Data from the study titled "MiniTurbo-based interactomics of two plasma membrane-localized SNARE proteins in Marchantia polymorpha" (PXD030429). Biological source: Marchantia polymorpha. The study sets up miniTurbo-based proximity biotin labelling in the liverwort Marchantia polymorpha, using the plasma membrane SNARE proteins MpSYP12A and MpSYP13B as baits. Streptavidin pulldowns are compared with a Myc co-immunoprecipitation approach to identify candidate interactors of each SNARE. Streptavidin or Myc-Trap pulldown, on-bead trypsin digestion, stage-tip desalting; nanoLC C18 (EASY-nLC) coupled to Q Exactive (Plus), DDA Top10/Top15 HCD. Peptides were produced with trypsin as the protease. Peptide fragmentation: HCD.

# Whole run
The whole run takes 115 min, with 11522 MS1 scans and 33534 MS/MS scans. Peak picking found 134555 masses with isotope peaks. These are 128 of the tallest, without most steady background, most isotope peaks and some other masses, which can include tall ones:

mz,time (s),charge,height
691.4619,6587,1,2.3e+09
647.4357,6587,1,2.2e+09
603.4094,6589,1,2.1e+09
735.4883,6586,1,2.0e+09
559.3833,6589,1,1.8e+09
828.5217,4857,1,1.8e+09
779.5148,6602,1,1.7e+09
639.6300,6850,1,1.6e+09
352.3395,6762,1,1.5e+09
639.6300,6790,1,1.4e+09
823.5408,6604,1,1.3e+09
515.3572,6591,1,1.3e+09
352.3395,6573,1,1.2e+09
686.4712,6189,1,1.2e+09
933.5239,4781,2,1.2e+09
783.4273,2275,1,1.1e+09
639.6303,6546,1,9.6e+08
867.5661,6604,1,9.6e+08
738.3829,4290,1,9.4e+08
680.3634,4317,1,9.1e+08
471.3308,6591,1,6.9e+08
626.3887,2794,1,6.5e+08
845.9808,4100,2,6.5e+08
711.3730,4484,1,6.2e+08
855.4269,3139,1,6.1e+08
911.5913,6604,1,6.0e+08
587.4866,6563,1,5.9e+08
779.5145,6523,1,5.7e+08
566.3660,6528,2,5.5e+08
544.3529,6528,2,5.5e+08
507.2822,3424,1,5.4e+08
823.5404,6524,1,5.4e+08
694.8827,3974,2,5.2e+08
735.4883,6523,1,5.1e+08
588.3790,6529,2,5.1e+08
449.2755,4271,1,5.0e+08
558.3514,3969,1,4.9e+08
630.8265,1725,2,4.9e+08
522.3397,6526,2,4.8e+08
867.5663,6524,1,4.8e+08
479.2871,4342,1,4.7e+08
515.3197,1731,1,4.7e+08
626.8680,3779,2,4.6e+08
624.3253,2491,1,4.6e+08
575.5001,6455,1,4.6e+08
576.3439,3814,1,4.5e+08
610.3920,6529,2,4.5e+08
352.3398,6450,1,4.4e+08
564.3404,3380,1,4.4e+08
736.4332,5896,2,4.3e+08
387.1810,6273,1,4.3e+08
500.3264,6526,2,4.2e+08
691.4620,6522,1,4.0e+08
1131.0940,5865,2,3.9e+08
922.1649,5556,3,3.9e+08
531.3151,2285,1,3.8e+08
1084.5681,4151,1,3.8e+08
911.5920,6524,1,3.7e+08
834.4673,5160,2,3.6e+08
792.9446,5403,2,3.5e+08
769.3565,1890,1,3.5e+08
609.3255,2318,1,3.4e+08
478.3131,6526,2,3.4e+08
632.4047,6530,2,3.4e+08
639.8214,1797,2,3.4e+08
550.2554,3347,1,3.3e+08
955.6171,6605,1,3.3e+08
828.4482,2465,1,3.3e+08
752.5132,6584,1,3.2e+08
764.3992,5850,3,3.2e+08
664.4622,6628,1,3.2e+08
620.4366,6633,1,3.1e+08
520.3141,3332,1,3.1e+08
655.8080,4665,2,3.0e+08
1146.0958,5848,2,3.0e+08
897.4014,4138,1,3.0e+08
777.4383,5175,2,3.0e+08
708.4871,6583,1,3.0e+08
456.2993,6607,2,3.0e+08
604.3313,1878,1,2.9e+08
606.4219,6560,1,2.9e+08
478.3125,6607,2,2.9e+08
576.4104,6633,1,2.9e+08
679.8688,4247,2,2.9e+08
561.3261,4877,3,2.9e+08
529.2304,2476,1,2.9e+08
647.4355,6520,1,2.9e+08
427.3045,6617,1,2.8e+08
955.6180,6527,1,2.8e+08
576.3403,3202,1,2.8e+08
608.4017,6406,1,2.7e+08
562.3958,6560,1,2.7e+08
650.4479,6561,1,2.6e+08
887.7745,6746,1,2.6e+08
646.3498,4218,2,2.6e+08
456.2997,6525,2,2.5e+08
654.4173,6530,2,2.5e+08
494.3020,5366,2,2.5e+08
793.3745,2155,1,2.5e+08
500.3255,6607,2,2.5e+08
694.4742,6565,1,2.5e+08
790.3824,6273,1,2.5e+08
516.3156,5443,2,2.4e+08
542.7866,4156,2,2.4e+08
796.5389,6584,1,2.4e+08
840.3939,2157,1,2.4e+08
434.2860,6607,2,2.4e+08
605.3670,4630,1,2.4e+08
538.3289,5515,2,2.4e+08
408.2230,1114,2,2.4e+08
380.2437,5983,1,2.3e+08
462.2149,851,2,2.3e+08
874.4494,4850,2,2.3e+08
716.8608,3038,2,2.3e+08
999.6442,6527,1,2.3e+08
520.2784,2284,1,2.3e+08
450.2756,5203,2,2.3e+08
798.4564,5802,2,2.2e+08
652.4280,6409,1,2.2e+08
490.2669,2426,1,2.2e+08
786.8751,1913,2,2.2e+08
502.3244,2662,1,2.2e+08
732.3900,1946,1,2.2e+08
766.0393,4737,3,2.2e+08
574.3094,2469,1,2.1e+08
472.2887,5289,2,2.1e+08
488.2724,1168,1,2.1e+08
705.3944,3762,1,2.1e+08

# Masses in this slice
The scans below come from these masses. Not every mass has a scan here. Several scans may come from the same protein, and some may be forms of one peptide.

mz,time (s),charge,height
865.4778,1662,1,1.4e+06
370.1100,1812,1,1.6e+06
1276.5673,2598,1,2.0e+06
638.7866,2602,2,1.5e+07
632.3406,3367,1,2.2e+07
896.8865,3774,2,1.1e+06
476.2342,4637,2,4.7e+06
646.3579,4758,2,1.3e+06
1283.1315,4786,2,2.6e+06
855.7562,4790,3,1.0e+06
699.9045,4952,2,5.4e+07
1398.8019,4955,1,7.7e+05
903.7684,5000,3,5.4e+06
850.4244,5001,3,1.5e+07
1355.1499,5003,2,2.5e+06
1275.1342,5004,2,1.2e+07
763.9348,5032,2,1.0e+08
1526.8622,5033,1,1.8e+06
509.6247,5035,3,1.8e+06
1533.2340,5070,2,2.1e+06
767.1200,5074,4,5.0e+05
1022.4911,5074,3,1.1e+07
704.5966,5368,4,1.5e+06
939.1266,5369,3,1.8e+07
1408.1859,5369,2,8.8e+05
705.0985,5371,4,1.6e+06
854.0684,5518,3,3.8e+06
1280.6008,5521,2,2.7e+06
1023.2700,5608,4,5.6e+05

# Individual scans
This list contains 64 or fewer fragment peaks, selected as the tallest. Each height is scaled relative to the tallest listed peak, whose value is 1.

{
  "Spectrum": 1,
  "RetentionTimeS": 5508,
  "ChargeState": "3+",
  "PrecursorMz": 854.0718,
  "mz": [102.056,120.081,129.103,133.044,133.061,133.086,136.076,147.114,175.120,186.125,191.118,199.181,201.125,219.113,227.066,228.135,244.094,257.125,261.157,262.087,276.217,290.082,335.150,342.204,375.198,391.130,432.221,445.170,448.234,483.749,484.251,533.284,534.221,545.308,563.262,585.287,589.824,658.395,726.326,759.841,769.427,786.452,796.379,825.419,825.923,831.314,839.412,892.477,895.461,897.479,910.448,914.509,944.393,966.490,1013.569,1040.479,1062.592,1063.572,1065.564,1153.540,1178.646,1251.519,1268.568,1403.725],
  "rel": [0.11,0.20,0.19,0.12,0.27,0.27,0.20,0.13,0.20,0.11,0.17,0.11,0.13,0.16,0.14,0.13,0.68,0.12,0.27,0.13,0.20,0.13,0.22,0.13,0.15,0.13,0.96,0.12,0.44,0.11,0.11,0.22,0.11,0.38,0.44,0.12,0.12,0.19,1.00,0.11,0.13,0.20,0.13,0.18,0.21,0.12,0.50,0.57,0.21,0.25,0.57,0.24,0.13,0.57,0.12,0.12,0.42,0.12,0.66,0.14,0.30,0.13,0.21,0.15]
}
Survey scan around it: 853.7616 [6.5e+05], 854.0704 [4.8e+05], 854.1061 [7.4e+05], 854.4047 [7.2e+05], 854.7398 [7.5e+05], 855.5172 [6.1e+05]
Proposed peptide: DQNSAGEEINVTC[Carbamidomethyl]EVQQLLGNNK, probability 0.99
Protein: ATP synthase subunit beta, chloroplastic (atpB, P06284)
Ions assigned:
ion	m/z
y1	147.114
y2	261.157
y3	375.198
y4	432.221
y5	545.308
y6	658.395
y7	786.452
y8	914.509
y9	1013.569
b2	244.094
b4	445.170
b8	831.314
b9	944.393
y1-18	129.103
y7-17	769.427
y8-17	897.479
b2-17	227.066
internal TC[Carbamidomethyl]E	391.130
imm. E	102.056
imm. C(cam)	133.044

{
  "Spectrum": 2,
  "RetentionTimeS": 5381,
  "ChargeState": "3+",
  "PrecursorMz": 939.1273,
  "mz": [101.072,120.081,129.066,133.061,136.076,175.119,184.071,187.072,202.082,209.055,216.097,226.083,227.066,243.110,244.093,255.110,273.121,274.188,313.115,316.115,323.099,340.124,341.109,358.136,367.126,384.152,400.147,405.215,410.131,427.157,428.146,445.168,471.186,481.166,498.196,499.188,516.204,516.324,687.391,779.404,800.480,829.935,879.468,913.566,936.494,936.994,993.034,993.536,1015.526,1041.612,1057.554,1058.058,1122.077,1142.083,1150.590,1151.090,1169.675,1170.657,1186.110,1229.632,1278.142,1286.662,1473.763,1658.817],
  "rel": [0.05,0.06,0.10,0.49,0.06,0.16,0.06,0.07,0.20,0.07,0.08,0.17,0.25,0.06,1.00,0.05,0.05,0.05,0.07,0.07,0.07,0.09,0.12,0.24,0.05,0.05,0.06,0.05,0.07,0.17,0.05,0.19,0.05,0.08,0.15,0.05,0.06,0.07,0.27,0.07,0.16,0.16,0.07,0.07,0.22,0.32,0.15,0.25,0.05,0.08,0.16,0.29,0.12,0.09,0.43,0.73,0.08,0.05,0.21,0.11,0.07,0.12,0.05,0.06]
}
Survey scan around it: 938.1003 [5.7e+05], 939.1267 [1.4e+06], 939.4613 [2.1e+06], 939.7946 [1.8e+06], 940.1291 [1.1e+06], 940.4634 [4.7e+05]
Against scan 1, this peptide measures about 255.17 Da heavier. The peaks in common include scan 1's b2 and b4. Moved by the same mass: that scan's y2 to 516.324 (y4 here), y4 to 687.391 (y6 here), y5 to 800.480 (y7 here), y6 to 913.566 (y8 here), y7 to 1041.612 (y9 here).
Proposed peptide: DQNSAGEEINVTC[Carbamidomethyl]EVQQLLGNNKVR, probability 0.99
Protein: ATP synthase subunit beta, chloroplastic (atpB, P06284)
Ions assigned:
ion	m/z
y1	175.119
y2	274.188
y4	516.324
y6	687.391
y7	800.480
y8	913.566
y9	1041.612
y10	1169.675
y13^2	779.404
y14^2	829.935
y15^2	879.468
y16^2	936.494
y17^2	993.034
y18^2	1057.554
y19^2	1122.077
y20^2	1150.590
y21^2	1186.110
y22^2	1229.632
y23^2	1286.662
b2	244.093
b3	358.136
b4	445.168
b5	516.204
y20-17^2	1142.083
y23-17^2	1278.142
b2-18	226.083
b2-17	227.066
b3-18	340.124
b3-17	341.109
b4-18	427.157
b4-17	428.146
b5-18	498.196
a2	216.097
internal AG	129.066
internal NS-18	184.071
internal GE	187.072
internal NS	202.082
internal QN	243.110
internal NSA-18	255.110
internal NSA	273.121
internal GEE	316.115
imm. Q	101.072
y16^2 13C	936.994
y17^2 13C	993.536
y18^2 13C	1058.058
y20^2 13C	1151.090

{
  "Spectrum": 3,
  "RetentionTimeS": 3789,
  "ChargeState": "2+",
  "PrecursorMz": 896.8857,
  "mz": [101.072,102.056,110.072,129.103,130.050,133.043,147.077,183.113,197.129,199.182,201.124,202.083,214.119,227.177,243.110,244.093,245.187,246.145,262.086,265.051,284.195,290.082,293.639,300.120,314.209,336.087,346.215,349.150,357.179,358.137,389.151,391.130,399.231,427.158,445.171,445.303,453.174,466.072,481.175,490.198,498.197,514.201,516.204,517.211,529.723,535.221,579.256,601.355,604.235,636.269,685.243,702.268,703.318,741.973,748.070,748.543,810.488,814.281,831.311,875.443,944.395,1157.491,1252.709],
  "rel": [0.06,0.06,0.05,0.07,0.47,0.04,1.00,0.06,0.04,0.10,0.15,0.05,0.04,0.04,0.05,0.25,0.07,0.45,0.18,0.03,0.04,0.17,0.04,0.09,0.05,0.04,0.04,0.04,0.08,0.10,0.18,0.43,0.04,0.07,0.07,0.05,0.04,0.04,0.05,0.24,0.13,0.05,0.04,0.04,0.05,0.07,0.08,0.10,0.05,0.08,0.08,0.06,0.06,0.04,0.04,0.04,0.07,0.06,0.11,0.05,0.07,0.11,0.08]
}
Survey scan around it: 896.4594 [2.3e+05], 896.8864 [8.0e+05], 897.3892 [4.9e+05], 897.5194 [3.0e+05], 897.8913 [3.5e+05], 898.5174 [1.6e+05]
Against scan 1, the neutral mass is about 767.44 Da lighter. Recurring here: scan 1's b2, b4, b8 and b9. Moved by the same mass: scan 1's y8 to 147.077 (y1 here).
Proposed peptide: DQNSAGEEINVTC[Carbamidomethyl]EVQ, probability 0.99
Protein: ATP synthase subunit beta, chloroplastic (atpB, P06284)
Ions assigned:
ion	m/z
y1	147.077
y2	246.145
y4	535.221
y5	636.269
b2	244.093
b3	358.137
b4	445.171
b5	516.204
b7	702.268
b8	831.311
b9	944.395
y1-17	130.050
y3-18	357.179
y4-18	517.211
b4-18	427.158
b5-18	498.197
b7-17	685.243
b8-17	814.281
internal VT-18	183.113
internal VT	201.124
internal NS	202.083
internal NV	214.119
internal QN	243.110
internal TC[Carbamidomethyl]	262.086
internal C[Carbamidomethyl]E	290.082
internal C[Carbamidomethyl]EV	389.151
internal TC[Carbamidomethyl]E	391.130
internal VTC[Carbamidomethyl]E	490.198
imm. Q	101.072
imm. E	102.056
imm. C(cam)	133.043

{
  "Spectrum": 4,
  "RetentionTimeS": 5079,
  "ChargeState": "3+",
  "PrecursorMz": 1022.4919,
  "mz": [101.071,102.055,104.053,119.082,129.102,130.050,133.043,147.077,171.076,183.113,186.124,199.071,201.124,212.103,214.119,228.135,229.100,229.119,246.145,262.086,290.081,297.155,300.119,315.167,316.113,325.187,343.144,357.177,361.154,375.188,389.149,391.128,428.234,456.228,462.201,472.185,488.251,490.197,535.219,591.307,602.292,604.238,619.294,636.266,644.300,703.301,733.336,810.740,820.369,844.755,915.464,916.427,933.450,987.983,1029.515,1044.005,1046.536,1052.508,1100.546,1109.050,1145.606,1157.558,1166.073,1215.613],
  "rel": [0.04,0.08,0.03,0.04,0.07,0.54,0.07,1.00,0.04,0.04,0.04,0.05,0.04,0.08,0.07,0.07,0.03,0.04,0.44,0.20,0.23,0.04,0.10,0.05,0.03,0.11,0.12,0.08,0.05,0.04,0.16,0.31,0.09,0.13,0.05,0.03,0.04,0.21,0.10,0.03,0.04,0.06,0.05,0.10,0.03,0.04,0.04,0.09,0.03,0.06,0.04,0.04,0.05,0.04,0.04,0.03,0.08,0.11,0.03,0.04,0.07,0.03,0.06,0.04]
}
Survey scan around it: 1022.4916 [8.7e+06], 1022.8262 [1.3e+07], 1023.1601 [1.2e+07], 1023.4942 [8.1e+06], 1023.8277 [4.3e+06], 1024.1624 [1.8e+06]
Compared with scan 3, this peptide measures about 1272.70 Da heavier. Shared peaks include scan 3's y1, y2, y4 and y5.
Proposed peptide: MPNIYNSLIVKDQNSAGEEINVTC[Carbamidomethyl]EVQ, probability 0.99
Protein: ATP synthase subunit beta, chloroplastic (atpB, P06284)
Ions assigned:
ion	m/z
y1	147.077
y2	246.145
y3	375.188
y4	535.219
y5	636.266
b2	229.100
b3	343.144
b4	456.228
b5	619.294
b6	733.336
b7	820.369
b8	933.450
b9	1046.536
b10	1145.606
b18^2	987.983
b19^2	1052.508
b20^2	1109.050
b21^2	1166.073
b22^2	1215.613
y1-17	130.050
y2-18	228.135
y2-17	229.119
y3-18	357.177
b8-17	916.427
b9-17	1029.515
b21-17^2	1157.558
a4	428.234
internal SL-18	183.113
internal NV-28	186.124
internal SL	201.124
internal PN	212.103
internal NV	214.119
internal TC[Carbamidomethyl]	262.086
internal C[Carbamidomethyl]E	290.081
internal NSL-18	297.155
internal NSL	315.167
internal GEE	316.113
internal PNI	325.187
internal VTC[Carbamidomethyl]	361.154
internal C[Carbamidomethyl]EV	389.149
internal TC[Carbamidomethyl]E	391.128
internal PNIY	488.251
internal VTC[Carbamidomethyl]E	490.197
internal PNIYN	602.292
imm. Q	101.071
imm. E	102.055
imm. M	104.053
imm. C(cam)	133.043

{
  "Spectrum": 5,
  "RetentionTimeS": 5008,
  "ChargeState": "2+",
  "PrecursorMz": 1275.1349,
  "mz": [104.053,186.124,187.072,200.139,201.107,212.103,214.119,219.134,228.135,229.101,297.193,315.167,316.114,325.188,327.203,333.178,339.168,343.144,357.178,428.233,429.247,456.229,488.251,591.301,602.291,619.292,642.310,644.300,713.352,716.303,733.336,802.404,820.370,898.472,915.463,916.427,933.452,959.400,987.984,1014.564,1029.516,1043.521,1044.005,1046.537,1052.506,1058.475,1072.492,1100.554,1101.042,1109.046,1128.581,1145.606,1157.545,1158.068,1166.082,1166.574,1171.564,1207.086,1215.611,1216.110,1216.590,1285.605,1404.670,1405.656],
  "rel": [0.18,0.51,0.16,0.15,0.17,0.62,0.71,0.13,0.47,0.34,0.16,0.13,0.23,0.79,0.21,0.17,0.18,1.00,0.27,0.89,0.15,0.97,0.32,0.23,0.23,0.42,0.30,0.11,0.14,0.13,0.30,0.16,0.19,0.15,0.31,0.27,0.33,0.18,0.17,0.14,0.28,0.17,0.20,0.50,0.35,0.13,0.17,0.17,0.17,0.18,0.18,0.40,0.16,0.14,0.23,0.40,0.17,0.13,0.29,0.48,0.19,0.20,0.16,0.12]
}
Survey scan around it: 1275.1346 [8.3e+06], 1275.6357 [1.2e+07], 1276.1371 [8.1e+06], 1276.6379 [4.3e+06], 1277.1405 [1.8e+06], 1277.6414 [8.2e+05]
Compared with scan 4, this peptide measures about 516.20 Da lighter. Shared peaks include that scan's b7, b8, b9, b10, b18^2, b19^2, b20^2 and b22^2.
Proposed peptide: MPNIYNSLIVKDQNSAGEEINVT, probability 0.98
Protein: ATP synthase subunit beta, chloroplastic (atpB, P06284)
Ions assigned:
ion	m/z
y2	219.134
y3	333.178
y13	1404.670
b2	229.101
b3	343.144
b4	456.229
b5	619.292
b6	733.336
b7	820.370
b8	933.452
b9	1046.537
b10	1145.606
b18^2	987.984
b19^2	1052.506
b20^2	1109.046
b22^2	1215.611
y3-18	315.167
b6-17	716.303
b8-17	916.427
b9-17	1029.516
b10-17	1128.581
b22-17^2	1207.086
a2	201.107
a4	428.233
a5	591.301
internal NV-28	186.124
internal GE	187.072
internal NI-28	200.139
internal PN	212.103
internal NV	214.119
internal NI	228.135
internal GEE	316.114
internal PNI	325.188
internal INV	327.203
internal EIN-18	339.168
internal EIN	357.178
internal PNIY	488.251
internal PNIYN	602.291
imm. M	104.053
b22^2 13C	1216.110

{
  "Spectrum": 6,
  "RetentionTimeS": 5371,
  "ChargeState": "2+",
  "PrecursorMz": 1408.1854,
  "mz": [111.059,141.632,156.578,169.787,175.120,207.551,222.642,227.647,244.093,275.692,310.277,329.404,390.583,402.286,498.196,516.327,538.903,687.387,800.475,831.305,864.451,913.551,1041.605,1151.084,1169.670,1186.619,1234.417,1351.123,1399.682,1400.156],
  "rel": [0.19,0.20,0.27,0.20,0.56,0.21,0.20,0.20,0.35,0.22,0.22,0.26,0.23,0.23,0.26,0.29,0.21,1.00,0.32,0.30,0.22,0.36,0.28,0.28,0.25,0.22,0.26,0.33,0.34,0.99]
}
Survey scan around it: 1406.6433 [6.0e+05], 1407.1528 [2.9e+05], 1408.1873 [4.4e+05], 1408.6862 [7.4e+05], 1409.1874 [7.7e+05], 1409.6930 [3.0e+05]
The same neutral mass as scan 2, in a different charge state and at about the same time. Shared peaks include scan 2's b2, y1, y4, y6, y7, y8, y9 and y10.
Proposed peptide: DQNSAGEEINVTC[Carbamidomethyl]EVQQLLGNNKVR, probability 0.90
Protein: ATP synthase subunit beta, chloroplastic (atpB, P06284)
Ions assigned:
ion	m/z
y1	175.120
y3	402.286
y4	516.327
y6	687.387
y7	800.475
y8	913.551
y9	1041.605
y10	1169.670
b2	244.093
b8	831.305
b5-18	498.196
precursor-17^2	1399.682

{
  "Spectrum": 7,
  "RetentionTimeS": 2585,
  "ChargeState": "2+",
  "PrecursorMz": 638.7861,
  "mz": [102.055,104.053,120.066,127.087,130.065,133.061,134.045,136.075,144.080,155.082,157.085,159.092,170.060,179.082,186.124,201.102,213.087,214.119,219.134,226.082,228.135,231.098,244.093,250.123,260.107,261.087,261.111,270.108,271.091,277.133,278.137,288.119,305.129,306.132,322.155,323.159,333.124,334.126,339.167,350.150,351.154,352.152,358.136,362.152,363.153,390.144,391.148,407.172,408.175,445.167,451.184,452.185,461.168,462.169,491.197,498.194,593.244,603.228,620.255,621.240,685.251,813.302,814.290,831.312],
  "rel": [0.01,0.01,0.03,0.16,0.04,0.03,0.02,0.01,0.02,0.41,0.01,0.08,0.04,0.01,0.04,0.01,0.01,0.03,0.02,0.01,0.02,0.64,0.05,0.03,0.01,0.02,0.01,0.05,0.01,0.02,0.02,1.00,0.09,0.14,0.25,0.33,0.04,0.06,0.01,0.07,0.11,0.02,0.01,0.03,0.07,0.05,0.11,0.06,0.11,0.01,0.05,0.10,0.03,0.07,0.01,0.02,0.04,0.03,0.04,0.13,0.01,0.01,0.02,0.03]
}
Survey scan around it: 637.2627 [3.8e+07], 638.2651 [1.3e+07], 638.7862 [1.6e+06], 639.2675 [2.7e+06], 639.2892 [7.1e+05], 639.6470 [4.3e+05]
Compared with scan 3, the neutral mass is about 516.20 Da lighter. Recurring here: scan 3's b2, b3, b4 and b8. Moved by the same mass: scan 3's y5 to 120.066 (y1 here).
Proposed peptide: DQNSAGEEINVT, probability 0.85
Protein: ATP synthase subunit beta, chloroplastic (atpB, P06284)
Ions assigned:
ion	m/z
y1	120.066
y2	219.134
b2	244.093
b3	358.136
b4	445.167
b8	831.312
y1-18	102.055
b2-18	226.082
b5-18	498.194
b8-18	813.302
b8-17	814.290

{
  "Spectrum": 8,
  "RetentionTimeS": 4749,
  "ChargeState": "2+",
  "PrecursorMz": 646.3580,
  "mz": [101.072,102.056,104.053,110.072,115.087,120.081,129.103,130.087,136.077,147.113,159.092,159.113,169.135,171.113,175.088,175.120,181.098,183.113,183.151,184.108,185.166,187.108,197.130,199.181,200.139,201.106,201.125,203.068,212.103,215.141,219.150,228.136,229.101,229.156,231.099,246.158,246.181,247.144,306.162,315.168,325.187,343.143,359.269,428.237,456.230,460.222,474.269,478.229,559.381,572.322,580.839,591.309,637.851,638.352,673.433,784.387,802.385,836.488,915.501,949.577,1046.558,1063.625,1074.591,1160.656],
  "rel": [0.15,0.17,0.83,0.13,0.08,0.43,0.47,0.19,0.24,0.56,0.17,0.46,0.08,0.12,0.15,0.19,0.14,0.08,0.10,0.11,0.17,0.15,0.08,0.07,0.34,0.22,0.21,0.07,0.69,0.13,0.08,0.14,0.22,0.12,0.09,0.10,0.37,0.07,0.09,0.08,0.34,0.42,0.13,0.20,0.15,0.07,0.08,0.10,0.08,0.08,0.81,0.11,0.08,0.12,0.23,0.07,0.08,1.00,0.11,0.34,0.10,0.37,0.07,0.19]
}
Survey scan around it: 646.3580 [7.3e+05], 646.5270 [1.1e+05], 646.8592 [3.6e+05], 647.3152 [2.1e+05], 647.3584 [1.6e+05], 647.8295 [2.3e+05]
Relative to scan 5, this peptide measures about 1257.55 Da lighter. The peaks in common include scan 5's b2, b3 and b4. Moved by the same mass: scan 5's y13 to 147.113 (y1 here).
Proposed peptide: MPNIYNSLIVK, probability 0.99
Protein: ATP synthase subunit beta, chloroplastic (atpB, P06284)
Ions assigned:
ion	m/z
y1	147.113
y2	246.181
y3	359.269
y5	559.381
y6	673.433
y7	836.488
y8	949.577
y9	1063.625
y10	1160.656
y10^2	580.839
b2	229.101
b3	343.143
b4	456.230
y1-18	129.103
y1-17	130.087
y2-17	229.156
y10-17^2	572.322
a2	201.106
a4	428.237
precursor-17^2	637.851
internal SL-18	183.113
internal PN-28	184.108
internal NI-28	200.139
internal SL	201.125
internal PN	212.103
internal NI	228.136
internal NSL	315.168
internal PNI	325.187
internal IYNS	478.229
imm. M	104.053
imm. Y	136.077
precursor-17^2 13C	638.352

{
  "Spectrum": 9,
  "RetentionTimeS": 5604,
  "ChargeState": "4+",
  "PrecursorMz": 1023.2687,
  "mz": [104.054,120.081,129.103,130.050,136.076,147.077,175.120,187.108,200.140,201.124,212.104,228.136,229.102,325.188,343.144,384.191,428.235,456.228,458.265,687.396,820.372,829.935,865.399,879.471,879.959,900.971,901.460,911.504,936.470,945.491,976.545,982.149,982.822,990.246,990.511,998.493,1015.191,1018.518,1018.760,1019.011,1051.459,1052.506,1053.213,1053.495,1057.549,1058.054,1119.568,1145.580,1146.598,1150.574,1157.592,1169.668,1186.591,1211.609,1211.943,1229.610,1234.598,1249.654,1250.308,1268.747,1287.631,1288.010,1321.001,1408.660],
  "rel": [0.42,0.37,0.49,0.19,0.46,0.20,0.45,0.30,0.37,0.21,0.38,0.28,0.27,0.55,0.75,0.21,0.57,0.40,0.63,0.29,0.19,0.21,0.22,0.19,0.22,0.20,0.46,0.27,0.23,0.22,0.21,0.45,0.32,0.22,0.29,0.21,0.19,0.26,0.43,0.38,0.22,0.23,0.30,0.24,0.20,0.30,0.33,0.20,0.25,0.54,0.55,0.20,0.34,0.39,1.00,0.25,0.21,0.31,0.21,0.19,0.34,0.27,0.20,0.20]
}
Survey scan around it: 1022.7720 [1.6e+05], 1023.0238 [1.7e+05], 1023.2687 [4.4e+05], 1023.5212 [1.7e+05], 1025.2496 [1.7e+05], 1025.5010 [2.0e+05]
Proposed peptide: MPNIYNSLIVKDQNSAGEEINVTC[Carbamidomethyl]EVQQLLGNNKVR picked at isotope +2, probability 0.40; else MPNIYNSLIVKDQNSAGEEIN[Deamidated]VTC[Carbamidomethyl]EVQQLLGNNKVR picked at isotope +1, probability 0.35; else MPNIYNSLIVKDQN[Deamidated]SAGEEINVTC[Carbamidomethyl]EVQQLLGNNKVR picked at isotope +1, probability 0.10
Either deamidation, or the instrument picked a heavier isotope.
Protein: ATP synthase subunit beta, chloroplastic (atpB, P06284)
Ions assigned for the leading candidate:
ion	m/z
y1	175.120
y6	687.396
y10	1169.668
y11	1268.747
y14^2	829.935
y15^2	879.471
y18^2	1057.549
y20^2	1150.574
y22^2	1229.610
y32^3	1211.609
b2	229.102
b3	343.144
b4	456.228
b7	820.372
b10	1145.580
b19^2	1052.506
a4	428.235
precursor-17^4	1018.518
internal PNI	325.188
imm. M	104.054
imm. Y	136.076
precursor-17^4 13C	1018.760
precursor-17^4 13C2	1019.011
y18^2 13C	1058.054
y32^3 13C	1211.943

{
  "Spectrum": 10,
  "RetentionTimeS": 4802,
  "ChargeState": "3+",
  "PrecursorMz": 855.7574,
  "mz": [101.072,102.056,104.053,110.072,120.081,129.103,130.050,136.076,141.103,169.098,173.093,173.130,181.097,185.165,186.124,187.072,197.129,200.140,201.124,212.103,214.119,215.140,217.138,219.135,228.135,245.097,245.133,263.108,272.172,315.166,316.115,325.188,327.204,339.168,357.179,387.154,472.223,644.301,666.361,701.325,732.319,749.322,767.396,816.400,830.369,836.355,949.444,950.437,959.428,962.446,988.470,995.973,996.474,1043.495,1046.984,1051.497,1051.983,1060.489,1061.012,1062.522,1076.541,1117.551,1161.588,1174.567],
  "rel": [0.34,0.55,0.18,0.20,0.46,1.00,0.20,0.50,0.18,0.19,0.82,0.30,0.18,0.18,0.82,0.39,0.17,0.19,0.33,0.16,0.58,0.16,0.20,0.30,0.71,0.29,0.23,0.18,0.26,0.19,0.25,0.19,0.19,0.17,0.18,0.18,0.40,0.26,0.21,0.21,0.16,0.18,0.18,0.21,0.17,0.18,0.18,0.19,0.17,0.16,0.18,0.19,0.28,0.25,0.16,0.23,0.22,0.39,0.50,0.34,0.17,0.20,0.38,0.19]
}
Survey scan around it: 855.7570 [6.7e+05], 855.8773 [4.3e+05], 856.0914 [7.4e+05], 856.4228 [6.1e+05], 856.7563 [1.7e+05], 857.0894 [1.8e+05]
Against scan 5, this peptide measures about 16.00 Da heavier. Shared peaks include scan 5's y2. Moved by the same mass: that scan's b2 to 245.097, b4 to 472.223, b6 to 749.322, b7 to 836.355, b8 to 949.444.
Proposed peptide: M[Oxidation]PNIYNSLIVKDQNSAGEEINVT, probability 0.90
Protein: ATP synthase subunit beta, chloroplastic (atpB, P06284)
Ions assigned:
ion	m/z
y2	219.135
b2	245.097
b4	472.223
b6	749.322
b7	836.355
b8	949.444
b9	1062.522
b10	1161.588
b18^2	995.973
b19^2	1060.489
y1-18	102.056
y2-18	201.124
y3-18	315.166
b2-64	181.097
b19-18^2	1051.497
b19-17^2	1051.983
imm. Q	101.072
imm. M	104.053
imm. Y	136.076
b18^2 13C	996.474

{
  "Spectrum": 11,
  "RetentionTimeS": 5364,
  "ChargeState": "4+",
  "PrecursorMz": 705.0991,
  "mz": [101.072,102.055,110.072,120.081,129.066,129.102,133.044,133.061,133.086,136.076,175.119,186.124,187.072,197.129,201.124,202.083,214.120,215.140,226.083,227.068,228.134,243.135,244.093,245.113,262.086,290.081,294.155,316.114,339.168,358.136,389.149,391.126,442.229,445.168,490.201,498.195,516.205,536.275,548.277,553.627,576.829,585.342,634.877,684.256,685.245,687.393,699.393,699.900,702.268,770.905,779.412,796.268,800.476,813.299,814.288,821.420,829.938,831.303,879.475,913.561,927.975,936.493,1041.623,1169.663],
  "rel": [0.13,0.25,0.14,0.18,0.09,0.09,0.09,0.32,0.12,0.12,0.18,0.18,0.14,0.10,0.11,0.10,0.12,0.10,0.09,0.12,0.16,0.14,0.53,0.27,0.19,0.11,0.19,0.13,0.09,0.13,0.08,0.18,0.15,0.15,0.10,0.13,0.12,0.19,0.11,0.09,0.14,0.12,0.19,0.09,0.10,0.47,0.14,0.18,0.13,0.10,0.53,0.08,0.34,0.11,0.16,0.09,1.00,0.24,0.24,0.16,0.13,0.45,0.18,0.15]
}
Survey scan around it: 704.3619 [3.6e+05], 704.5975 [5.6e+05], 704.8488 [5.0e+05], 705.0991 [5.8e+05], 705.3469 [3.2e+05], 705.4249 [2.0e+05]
Proposed peptide: DQNSAGEEINVTC[Carbamidomethyl]EVQQLLGNNKVR picked at isotope +2, probability 0.99
Protein: ATP synthase subunit beta, chloroplastic (atpB, P06284)
Ions assigned:
ion	m/z
y1	175.119
y6	687.393
y7	800.476
y8	913.561
y9	1041.623
y10^2	585.342
y11^2	634.877
y12^2	699.393
y13^2	779.412
y14^2	829.938
y14^3	553.627
y15^2	879.475
y16^2	936.493
b2	244.093
b3	358.136
b4	445.168
b5	516.205
b7	702.268
y10-17^2	576.829
y13-17^2	770.905
y14-17^2	821.420
y16-17^2	927.975
b2-18	226.083
b2-17	227.068
b5-18	498.195
b7-18	684.256
b7-17	685.245
b8-18	813.299
b8-17	814.288
internal AG	129.066
internal NV-28	186.124
internal GE	187.072
internal VT	201.124
internal NS	202.083
internal NV	214.120
internal EI-28	215.140
internal IN	228.134
internal EI	243.135
internal TC[Carbamidomethyl]	262.086
internal C[Carbamidomethyl]E	290.081
internal GEE	316.114
internal C[Carbamidomethyl]EV	389.149
internal TC[Carbamidomethyl]E	391.126
internal VTC[Carbamidomethyl]E	490.201
imm. Q	101.072
imm. E	102.055
imm. C(cam)	133.044
y12^2 13C	699.900

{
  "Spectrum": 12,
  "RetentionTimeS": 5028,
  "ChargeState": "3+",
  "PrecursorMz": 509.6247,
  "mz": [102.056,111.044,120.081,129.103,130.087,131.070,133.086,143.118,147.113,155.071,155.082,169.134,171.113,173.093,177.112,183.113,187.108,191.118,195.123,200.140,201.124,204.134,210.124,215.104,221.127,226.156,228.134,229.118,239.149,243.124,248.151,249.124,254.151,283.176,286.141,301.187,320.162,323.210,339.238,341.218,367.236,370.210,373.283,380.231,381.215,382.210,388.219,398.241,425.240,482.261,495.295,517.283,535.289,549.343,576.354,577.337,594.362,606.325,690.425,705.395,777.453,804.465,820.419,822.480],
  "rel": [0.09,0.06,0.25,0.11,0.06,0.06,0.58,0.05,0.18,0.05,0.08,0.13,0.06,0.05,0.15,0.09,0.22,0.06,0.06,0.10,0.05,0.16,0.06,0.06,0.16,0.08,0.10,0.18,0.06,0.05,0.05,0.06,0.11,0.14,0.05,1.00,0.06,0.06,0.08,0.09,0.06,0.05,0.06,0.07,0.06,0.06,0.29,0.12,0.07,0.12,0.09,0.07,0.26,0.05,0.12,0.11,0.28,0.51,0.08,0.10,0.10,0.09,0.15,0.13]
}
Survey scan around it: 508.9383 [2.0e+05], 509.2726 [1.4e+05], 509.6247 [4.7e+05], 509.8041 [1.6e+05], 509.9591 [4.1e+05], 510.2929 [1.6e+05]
Proposed peptide: QVIGPVLDVAFSPGK, probability 0.99
Protein: ATP synthase subunit beta, chloroplastic (atpB, P06284)
Ions assigned:
ion	m/z
y1	147.113
y2	204.134
y3	301.187
y4	388.219
y5	535.289
y6	606.325
y7	705.395
y8	820.419
b2	228.134
b3	341.218
b4	398.241
b5	495.295
b6	594.362
b8	822.480
y1-18	129.103
y1-17	130.087
y2-17	187.108
y3-18	283.176
y4-18	370.210
y5-18	517.283
b2-18	210.124
b3-18	323.210
b4-18	380.231
b4-17	381.215
b6-18	576.354
b6-17	577.337
b7-17	690.425
b8-18	804.465
a2	200.140
internal IG-28	143.118
internal GP	155.082
internal IG	171.113
internal LD-28	201.124
internal DV	215.104
internal LD	229.118
internal GPV	254.151
internal DVA	286.141
internal VIGP	367.236
internal PVLD	425.240
imm. F	120.081

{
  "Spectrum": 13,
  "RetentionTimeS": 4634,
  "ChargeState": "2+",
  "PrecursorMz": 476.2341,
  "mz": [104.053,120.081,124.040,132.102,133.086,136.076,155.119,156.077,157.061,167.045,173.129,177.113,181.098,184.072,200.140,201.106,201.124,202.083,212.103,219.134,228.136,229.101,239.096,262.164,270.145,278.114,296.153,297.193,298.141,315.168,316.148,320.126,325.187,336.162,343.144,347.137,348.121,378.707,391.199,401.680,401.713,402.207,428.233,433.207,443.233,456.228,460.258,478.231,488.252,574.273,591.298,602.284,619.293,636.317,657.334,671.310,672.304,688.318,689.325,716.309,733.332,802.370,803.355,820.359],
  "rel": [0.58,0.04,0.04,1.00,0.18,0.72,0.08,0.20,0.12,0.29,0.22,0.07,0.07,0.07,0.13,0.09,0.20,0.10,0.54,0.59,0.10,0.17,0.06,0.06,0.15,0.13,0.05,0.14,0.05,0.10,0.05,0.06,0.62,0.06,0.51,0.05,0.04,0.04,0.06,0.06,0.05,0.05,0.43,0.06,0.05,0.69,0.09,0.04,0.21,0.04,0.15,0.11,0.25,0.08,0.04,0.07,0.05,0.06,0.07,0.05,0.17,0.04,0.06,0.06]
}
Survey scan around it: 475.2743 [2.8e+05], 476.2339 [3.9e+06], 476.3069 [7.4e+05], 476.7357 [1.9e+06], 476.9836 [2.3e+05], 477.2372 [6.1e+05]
Against scan 8, the neutral mass is about 340.25 Da lighter. Shared peaks include that scan's b2, b3 and b4. Shifted by that mass: that scan's y5 to 219.134 (y2 here).
Proposed peptide: MPNIYNSL, probability 0.98
Protein: ATP synthase subunit beta, chloroplastic (atpB, P06284)
Ions assigned:
ion	m/z
y1	132.102
y2	219.134
b2	229.101
b3	343.144
b4	456.228
b5	619.293
b6	733.332
b7	820.359
y2-18	201.124
y3-18	315.168
y3-17	316.148
y4-18	478.231
b6-17	716.309
a2	201.106
a4	428.233
a5	591.298
internal NS-18	184.072
internal NI-28	200.140
internal NS	202.083
internal PN	212.103
internal NI	228.136
internal YN	278.114
internal PNI	325.187
internal NIY	391.199
internal PNIY	488.252
internal PNIYNS	689.325
imm. M	104.053
imm. Y	136.076

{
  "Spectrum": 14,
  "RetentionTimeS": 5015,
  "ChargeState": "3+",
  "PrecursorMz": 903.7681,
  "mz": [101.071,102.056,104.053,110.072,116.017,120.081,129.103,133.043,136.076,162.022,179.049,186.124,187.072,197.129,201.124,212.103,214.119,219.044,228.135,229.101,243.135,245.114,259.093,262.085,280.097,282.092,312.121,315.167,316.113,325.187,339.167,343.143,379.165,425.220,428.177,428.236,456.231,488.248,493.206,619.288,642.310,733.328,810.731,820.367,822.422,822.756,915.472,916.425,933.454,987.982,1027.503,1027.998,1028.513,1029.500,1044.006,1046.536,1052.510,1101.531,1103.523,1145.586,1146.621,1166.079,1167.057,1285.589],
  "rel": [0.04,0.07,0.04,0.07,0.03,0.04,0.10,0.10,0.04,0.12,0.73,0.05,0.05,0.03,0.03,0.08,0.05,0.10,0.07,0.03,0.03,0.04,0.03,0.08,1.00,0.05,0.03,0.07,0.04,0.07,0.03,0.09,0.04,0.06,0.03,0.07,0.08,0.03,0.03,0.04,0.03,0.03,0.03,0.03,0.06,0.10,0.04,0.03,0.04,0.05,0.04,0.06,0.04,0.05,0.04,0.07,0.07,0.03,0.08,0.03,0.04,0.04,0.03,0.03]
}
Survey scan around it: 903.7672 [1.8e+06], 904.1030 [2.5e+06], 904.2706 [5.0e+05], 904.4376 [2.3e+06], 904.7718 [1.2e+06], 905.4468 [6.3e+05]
Against scan 5, the neutral mass is about 160.03 Da heavier. Shared peaks include that scan's b5, b6, b7, b8, b9, b10, b18^2 and b19^2. Moved by the same mass: scan 5's y2 to 379.165 (y3 here), y3 to 493.206 (y4 here).
Proposed peptide: MPNIYNSLIVKDQNSAGEEINVTC[Carbamidomethyl], probability 0.99
Protein: ATP synthase subunit beta, chloroplastic (atpB, P06284)
Ions assigned:
ion	m/z
y1	179.049
y2	280.097
y3	379.165
y4	493.206
b2	229.101
b3	343.143
b4	456.231
b5	619.288
b6	733.328
b7	820.367
b8	933.454
b9	1046.536
b10	1145.586
b18^2	987.982
b19^2	1052.510
b21^2	1166.079
y2-18	262.085
b8-17	916.425
b9-18	1028.513
b9-17	1029.500
b19-17^2	1044.006
a4	428.236
internal NV-28	186.124
internal GE	187.072
internal SL	201.124
internal PN	212.103
internal NV	214.119
internal NI	228.135
internal EI	243.135
internal EE	259.093
internal NSL	315.167
internal GEE	316.113
internal PNI	325.187
internal PNIY	488.248
imm. Q	101.071
imm. E	102.056
imm. M	104.053
imm. C(cam)	133.043
imm. Y	136.076

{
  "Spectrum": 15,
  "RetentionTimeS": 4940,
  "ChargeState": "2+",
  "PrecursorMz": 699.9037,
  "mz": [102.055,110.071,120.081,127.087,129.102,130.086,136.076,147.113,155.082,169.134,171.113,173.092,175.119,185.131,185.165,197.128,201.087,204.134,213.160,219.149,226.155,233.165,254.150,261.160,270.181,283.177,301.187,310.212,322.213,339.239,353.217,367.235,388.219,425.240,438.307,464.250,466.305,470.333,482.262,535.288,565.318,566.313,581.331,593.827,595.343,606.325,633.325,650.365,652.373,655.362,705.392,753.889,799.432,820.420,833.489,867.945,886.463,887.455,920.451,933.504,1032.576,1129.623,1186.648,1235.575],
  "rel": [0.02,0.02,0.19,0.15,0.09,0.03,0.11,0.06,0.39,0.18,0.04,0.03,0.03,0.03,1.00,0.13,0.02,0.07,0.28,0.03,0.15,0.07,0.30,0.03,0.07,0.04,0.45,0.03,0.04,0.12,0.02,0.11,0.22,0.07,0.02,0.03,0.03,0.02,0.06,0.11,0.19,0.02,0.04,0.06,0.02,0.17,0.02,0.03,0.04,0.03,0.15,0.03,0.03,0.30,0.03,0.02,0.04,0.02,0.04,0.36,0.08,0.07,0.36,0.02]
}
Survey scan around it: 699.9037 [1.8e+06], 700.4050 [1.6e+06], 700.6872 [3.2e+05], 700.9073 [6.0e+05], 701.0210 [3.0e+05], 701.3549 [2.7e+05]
Compared with scan 12, the neutral mass is about 128.06 Da lighter. Shared peaks include that scan's y1, y2, y3, y4, y5, y6, y7 and y8. Shifted by that mass: scan 12's b3 to 213.160 (b2 here), b4 to 270.181 (b3 here), b5 to 367.235 (b4 here), b6 to 466.305 (b5 here).
Proposed peptide: VIGPVLDVAFSPGK, probability 0.99
Protein: ATP synthase subunit beta, chloroplastic (atpB, P06284)
Ions assigned:
ion	m/z
y1	147.113
y2	204.134
y3	301.187
y4	388.219
y5	535.288
y6	606.325
y7	705.392
y8	820.420
y9	933.504
y10	1032.576
y11	1129.623
y11^2	565.318
y12	1186.648
y12^2	593.827
y13^2	650.365
b2	213.160
b3	270.181
b4	367.235
b5	466.305
y1-18	129.102
y1-17	130.086
y3-18	283.177
a2	185.165
a4	339.239
a5	438.307
internal GP-28	127.087
internal GP	155.082
internal PV-28	169.134
internal IG	171.113
internal PV	197.128
internal GPV	254.150
internal PVL	310.212
internal PVLD	425.240
internal PVLDVA	595.343
imm. F	120.081

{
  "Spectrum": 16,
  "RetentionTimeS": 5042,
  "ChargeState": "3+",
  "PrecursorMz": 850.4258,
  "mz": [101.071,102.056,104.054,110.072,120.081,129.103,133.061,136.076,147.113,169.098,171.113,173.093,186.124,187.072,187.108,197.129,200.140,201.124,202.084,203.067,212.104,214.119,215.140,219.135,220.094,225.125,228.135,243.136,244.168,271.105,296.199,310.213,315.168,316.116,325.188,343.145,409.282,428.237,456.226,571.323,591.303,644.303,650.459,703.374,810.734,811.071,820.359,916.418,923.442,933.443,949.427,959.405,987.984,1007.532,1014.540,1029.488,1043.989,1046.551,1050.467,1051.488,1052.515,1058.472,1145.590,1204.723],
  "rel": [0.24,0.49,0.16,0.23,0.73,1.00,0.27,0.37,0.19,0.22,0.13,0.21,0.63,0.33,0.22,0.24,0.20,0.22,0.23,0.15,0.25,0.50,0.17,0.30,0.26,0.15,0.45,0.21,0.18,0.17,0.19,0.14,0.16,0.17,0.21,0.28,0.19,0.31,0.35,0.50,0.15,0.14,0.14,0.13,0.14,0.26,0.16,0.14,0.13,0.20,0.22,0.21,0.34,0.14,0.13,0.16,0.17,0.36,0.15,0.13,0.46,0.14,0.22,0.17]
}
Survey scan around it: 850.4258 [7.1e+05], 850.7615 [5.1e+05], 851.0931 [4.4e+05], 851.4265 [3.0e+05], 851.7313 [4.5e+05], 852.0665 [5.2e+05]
The same neutral mass as scan 5, in a different charge state. The peaks in common include scan 5's b4, b7, b8, b9, b10, b18^2, b19^2 and y2.
Proposed peptide: MPNIYNSLIVKDQNSAGEEINVT, probability 0.90
Protein: ATP synthase subunit beta, chloroplastic (atpB, P06284)
Ions assigned:
ion	m/z
y2	219.135
b3	343.145
b4	456.226
b7	820.359
b8	933.443
b9	1046.551
b10	1145.590
b18^2	987.984
b19^2	1052.515
y1-18	102.056
y2-18	201.124
y3-18	315.168
b8-17	916.418
b9-17	1029.488
b19-17^2	1043.989
internal GEE	316.116
internal PNI	325.188
imm. Q	101.071
imm. M	104.054
imm. Y	136.076

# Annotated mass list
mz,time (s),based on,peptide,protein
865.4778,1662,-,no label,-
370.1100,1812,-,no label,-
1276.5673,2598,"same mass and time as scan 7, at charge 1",DQNSAGEEINVT,atpB
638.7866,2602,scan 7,DQNSAGEEINVT,atpB
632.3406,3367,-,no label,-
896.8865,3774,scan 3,DQNSAGEEINVTC[Carbamidomethyl]EVQ,atpB
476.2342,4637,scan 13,MPNIYNSL,atpB
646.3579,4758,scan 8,MPNIYNSLIVK,atpB
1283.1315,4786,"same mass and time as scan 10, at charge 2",M[Oxidation]PNIYNSLIVKDQNSAGEEINVT,atpB
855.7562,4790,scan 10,M[Oxidation]PNIYNSLIVKDQNSAGEEINVT,atpB
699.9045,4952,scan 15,VIGPVLDVAFSPGK,atpB
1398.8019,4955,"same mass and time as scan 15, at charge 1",VIGPVLDVAFSPGK,atpB
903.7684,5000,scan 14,MPNIYNSLIVKDQNSAGEEINVTC[Carbamidomethyl],atpB
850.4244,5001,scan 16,MPNIYNSLIVKDQNSAGEEINVT,atpB
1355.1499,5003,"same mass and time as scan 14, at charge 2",MPNIYNSLIVKDQNSAGEEINVTC[Carbamidomethyl],atpB
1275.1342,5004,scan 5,MPNIYNSLIVKDQNSAGEEINVT,atpB
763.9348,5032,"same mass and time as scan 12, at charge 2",QVIGPVLDVAFSPGK,atpB
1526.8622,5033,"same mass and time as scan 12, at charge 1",QVIGPVLDVAFSPGK,atpB
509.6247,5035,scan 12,QVIGPVLDVAFSPGK,atpB
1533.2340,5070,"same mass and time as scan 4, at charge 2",MPNIYNSLIVKDQNSAGEEINVTC[Carbamidomethyl]EVQ,atpB
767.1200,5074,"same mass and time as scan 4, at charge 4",MPNIYNSLIVKDQNSAGEEINVTC[Carbamidomethyl]EVQ,atpB
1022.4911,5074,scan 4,MPNIYNSLIVKDQNSAGEEINVTC[Carbamidomethyl]EVQ,atpB
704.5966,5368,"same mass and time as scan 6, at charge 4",DQNSAGEEINVTC[Carbamidomethyl]EVQQLLGNNKVR,atpB
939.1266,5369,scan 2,DQNSAGEEINVTC[Carbamidomethyl]EVQQLLGNNKVR,atpB
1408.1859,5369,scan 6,DQNSAGEEINVTC[Carbamidomethyl]EVQQLLGNNKVR,atpB
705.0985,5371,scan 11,DQNSAGEEINVTC[Carbamidomethyl]EVQQLLGNNKVR picked at isotope +2,atpB
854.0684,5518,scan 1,DQNSAGEEINVTC[Carbamidomethyl]EVQQLLGNNK,atpB
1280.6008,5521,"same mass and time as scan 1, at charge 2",DQNSAGEEINVTC[Carbamidomethyl]EVQQLLGNNK,atpB
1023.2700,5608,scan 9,MPNIYNSLIVKDQNSAGEEINVTC[Carbamidomethyl]EVQQLLGNNKVR picked at isotope +2 (uncertain),atpB

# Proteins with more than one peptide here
- Scans 1, 2, 3, 4, 5, 6, 7, 8, 9, 10, 11, 12, 13, 14, 15 and 16: 12 peptides of ATP synthase subunit beta, chloroplastic (atpB, P06284). These scans cover residues 23-73 of its 492 residues.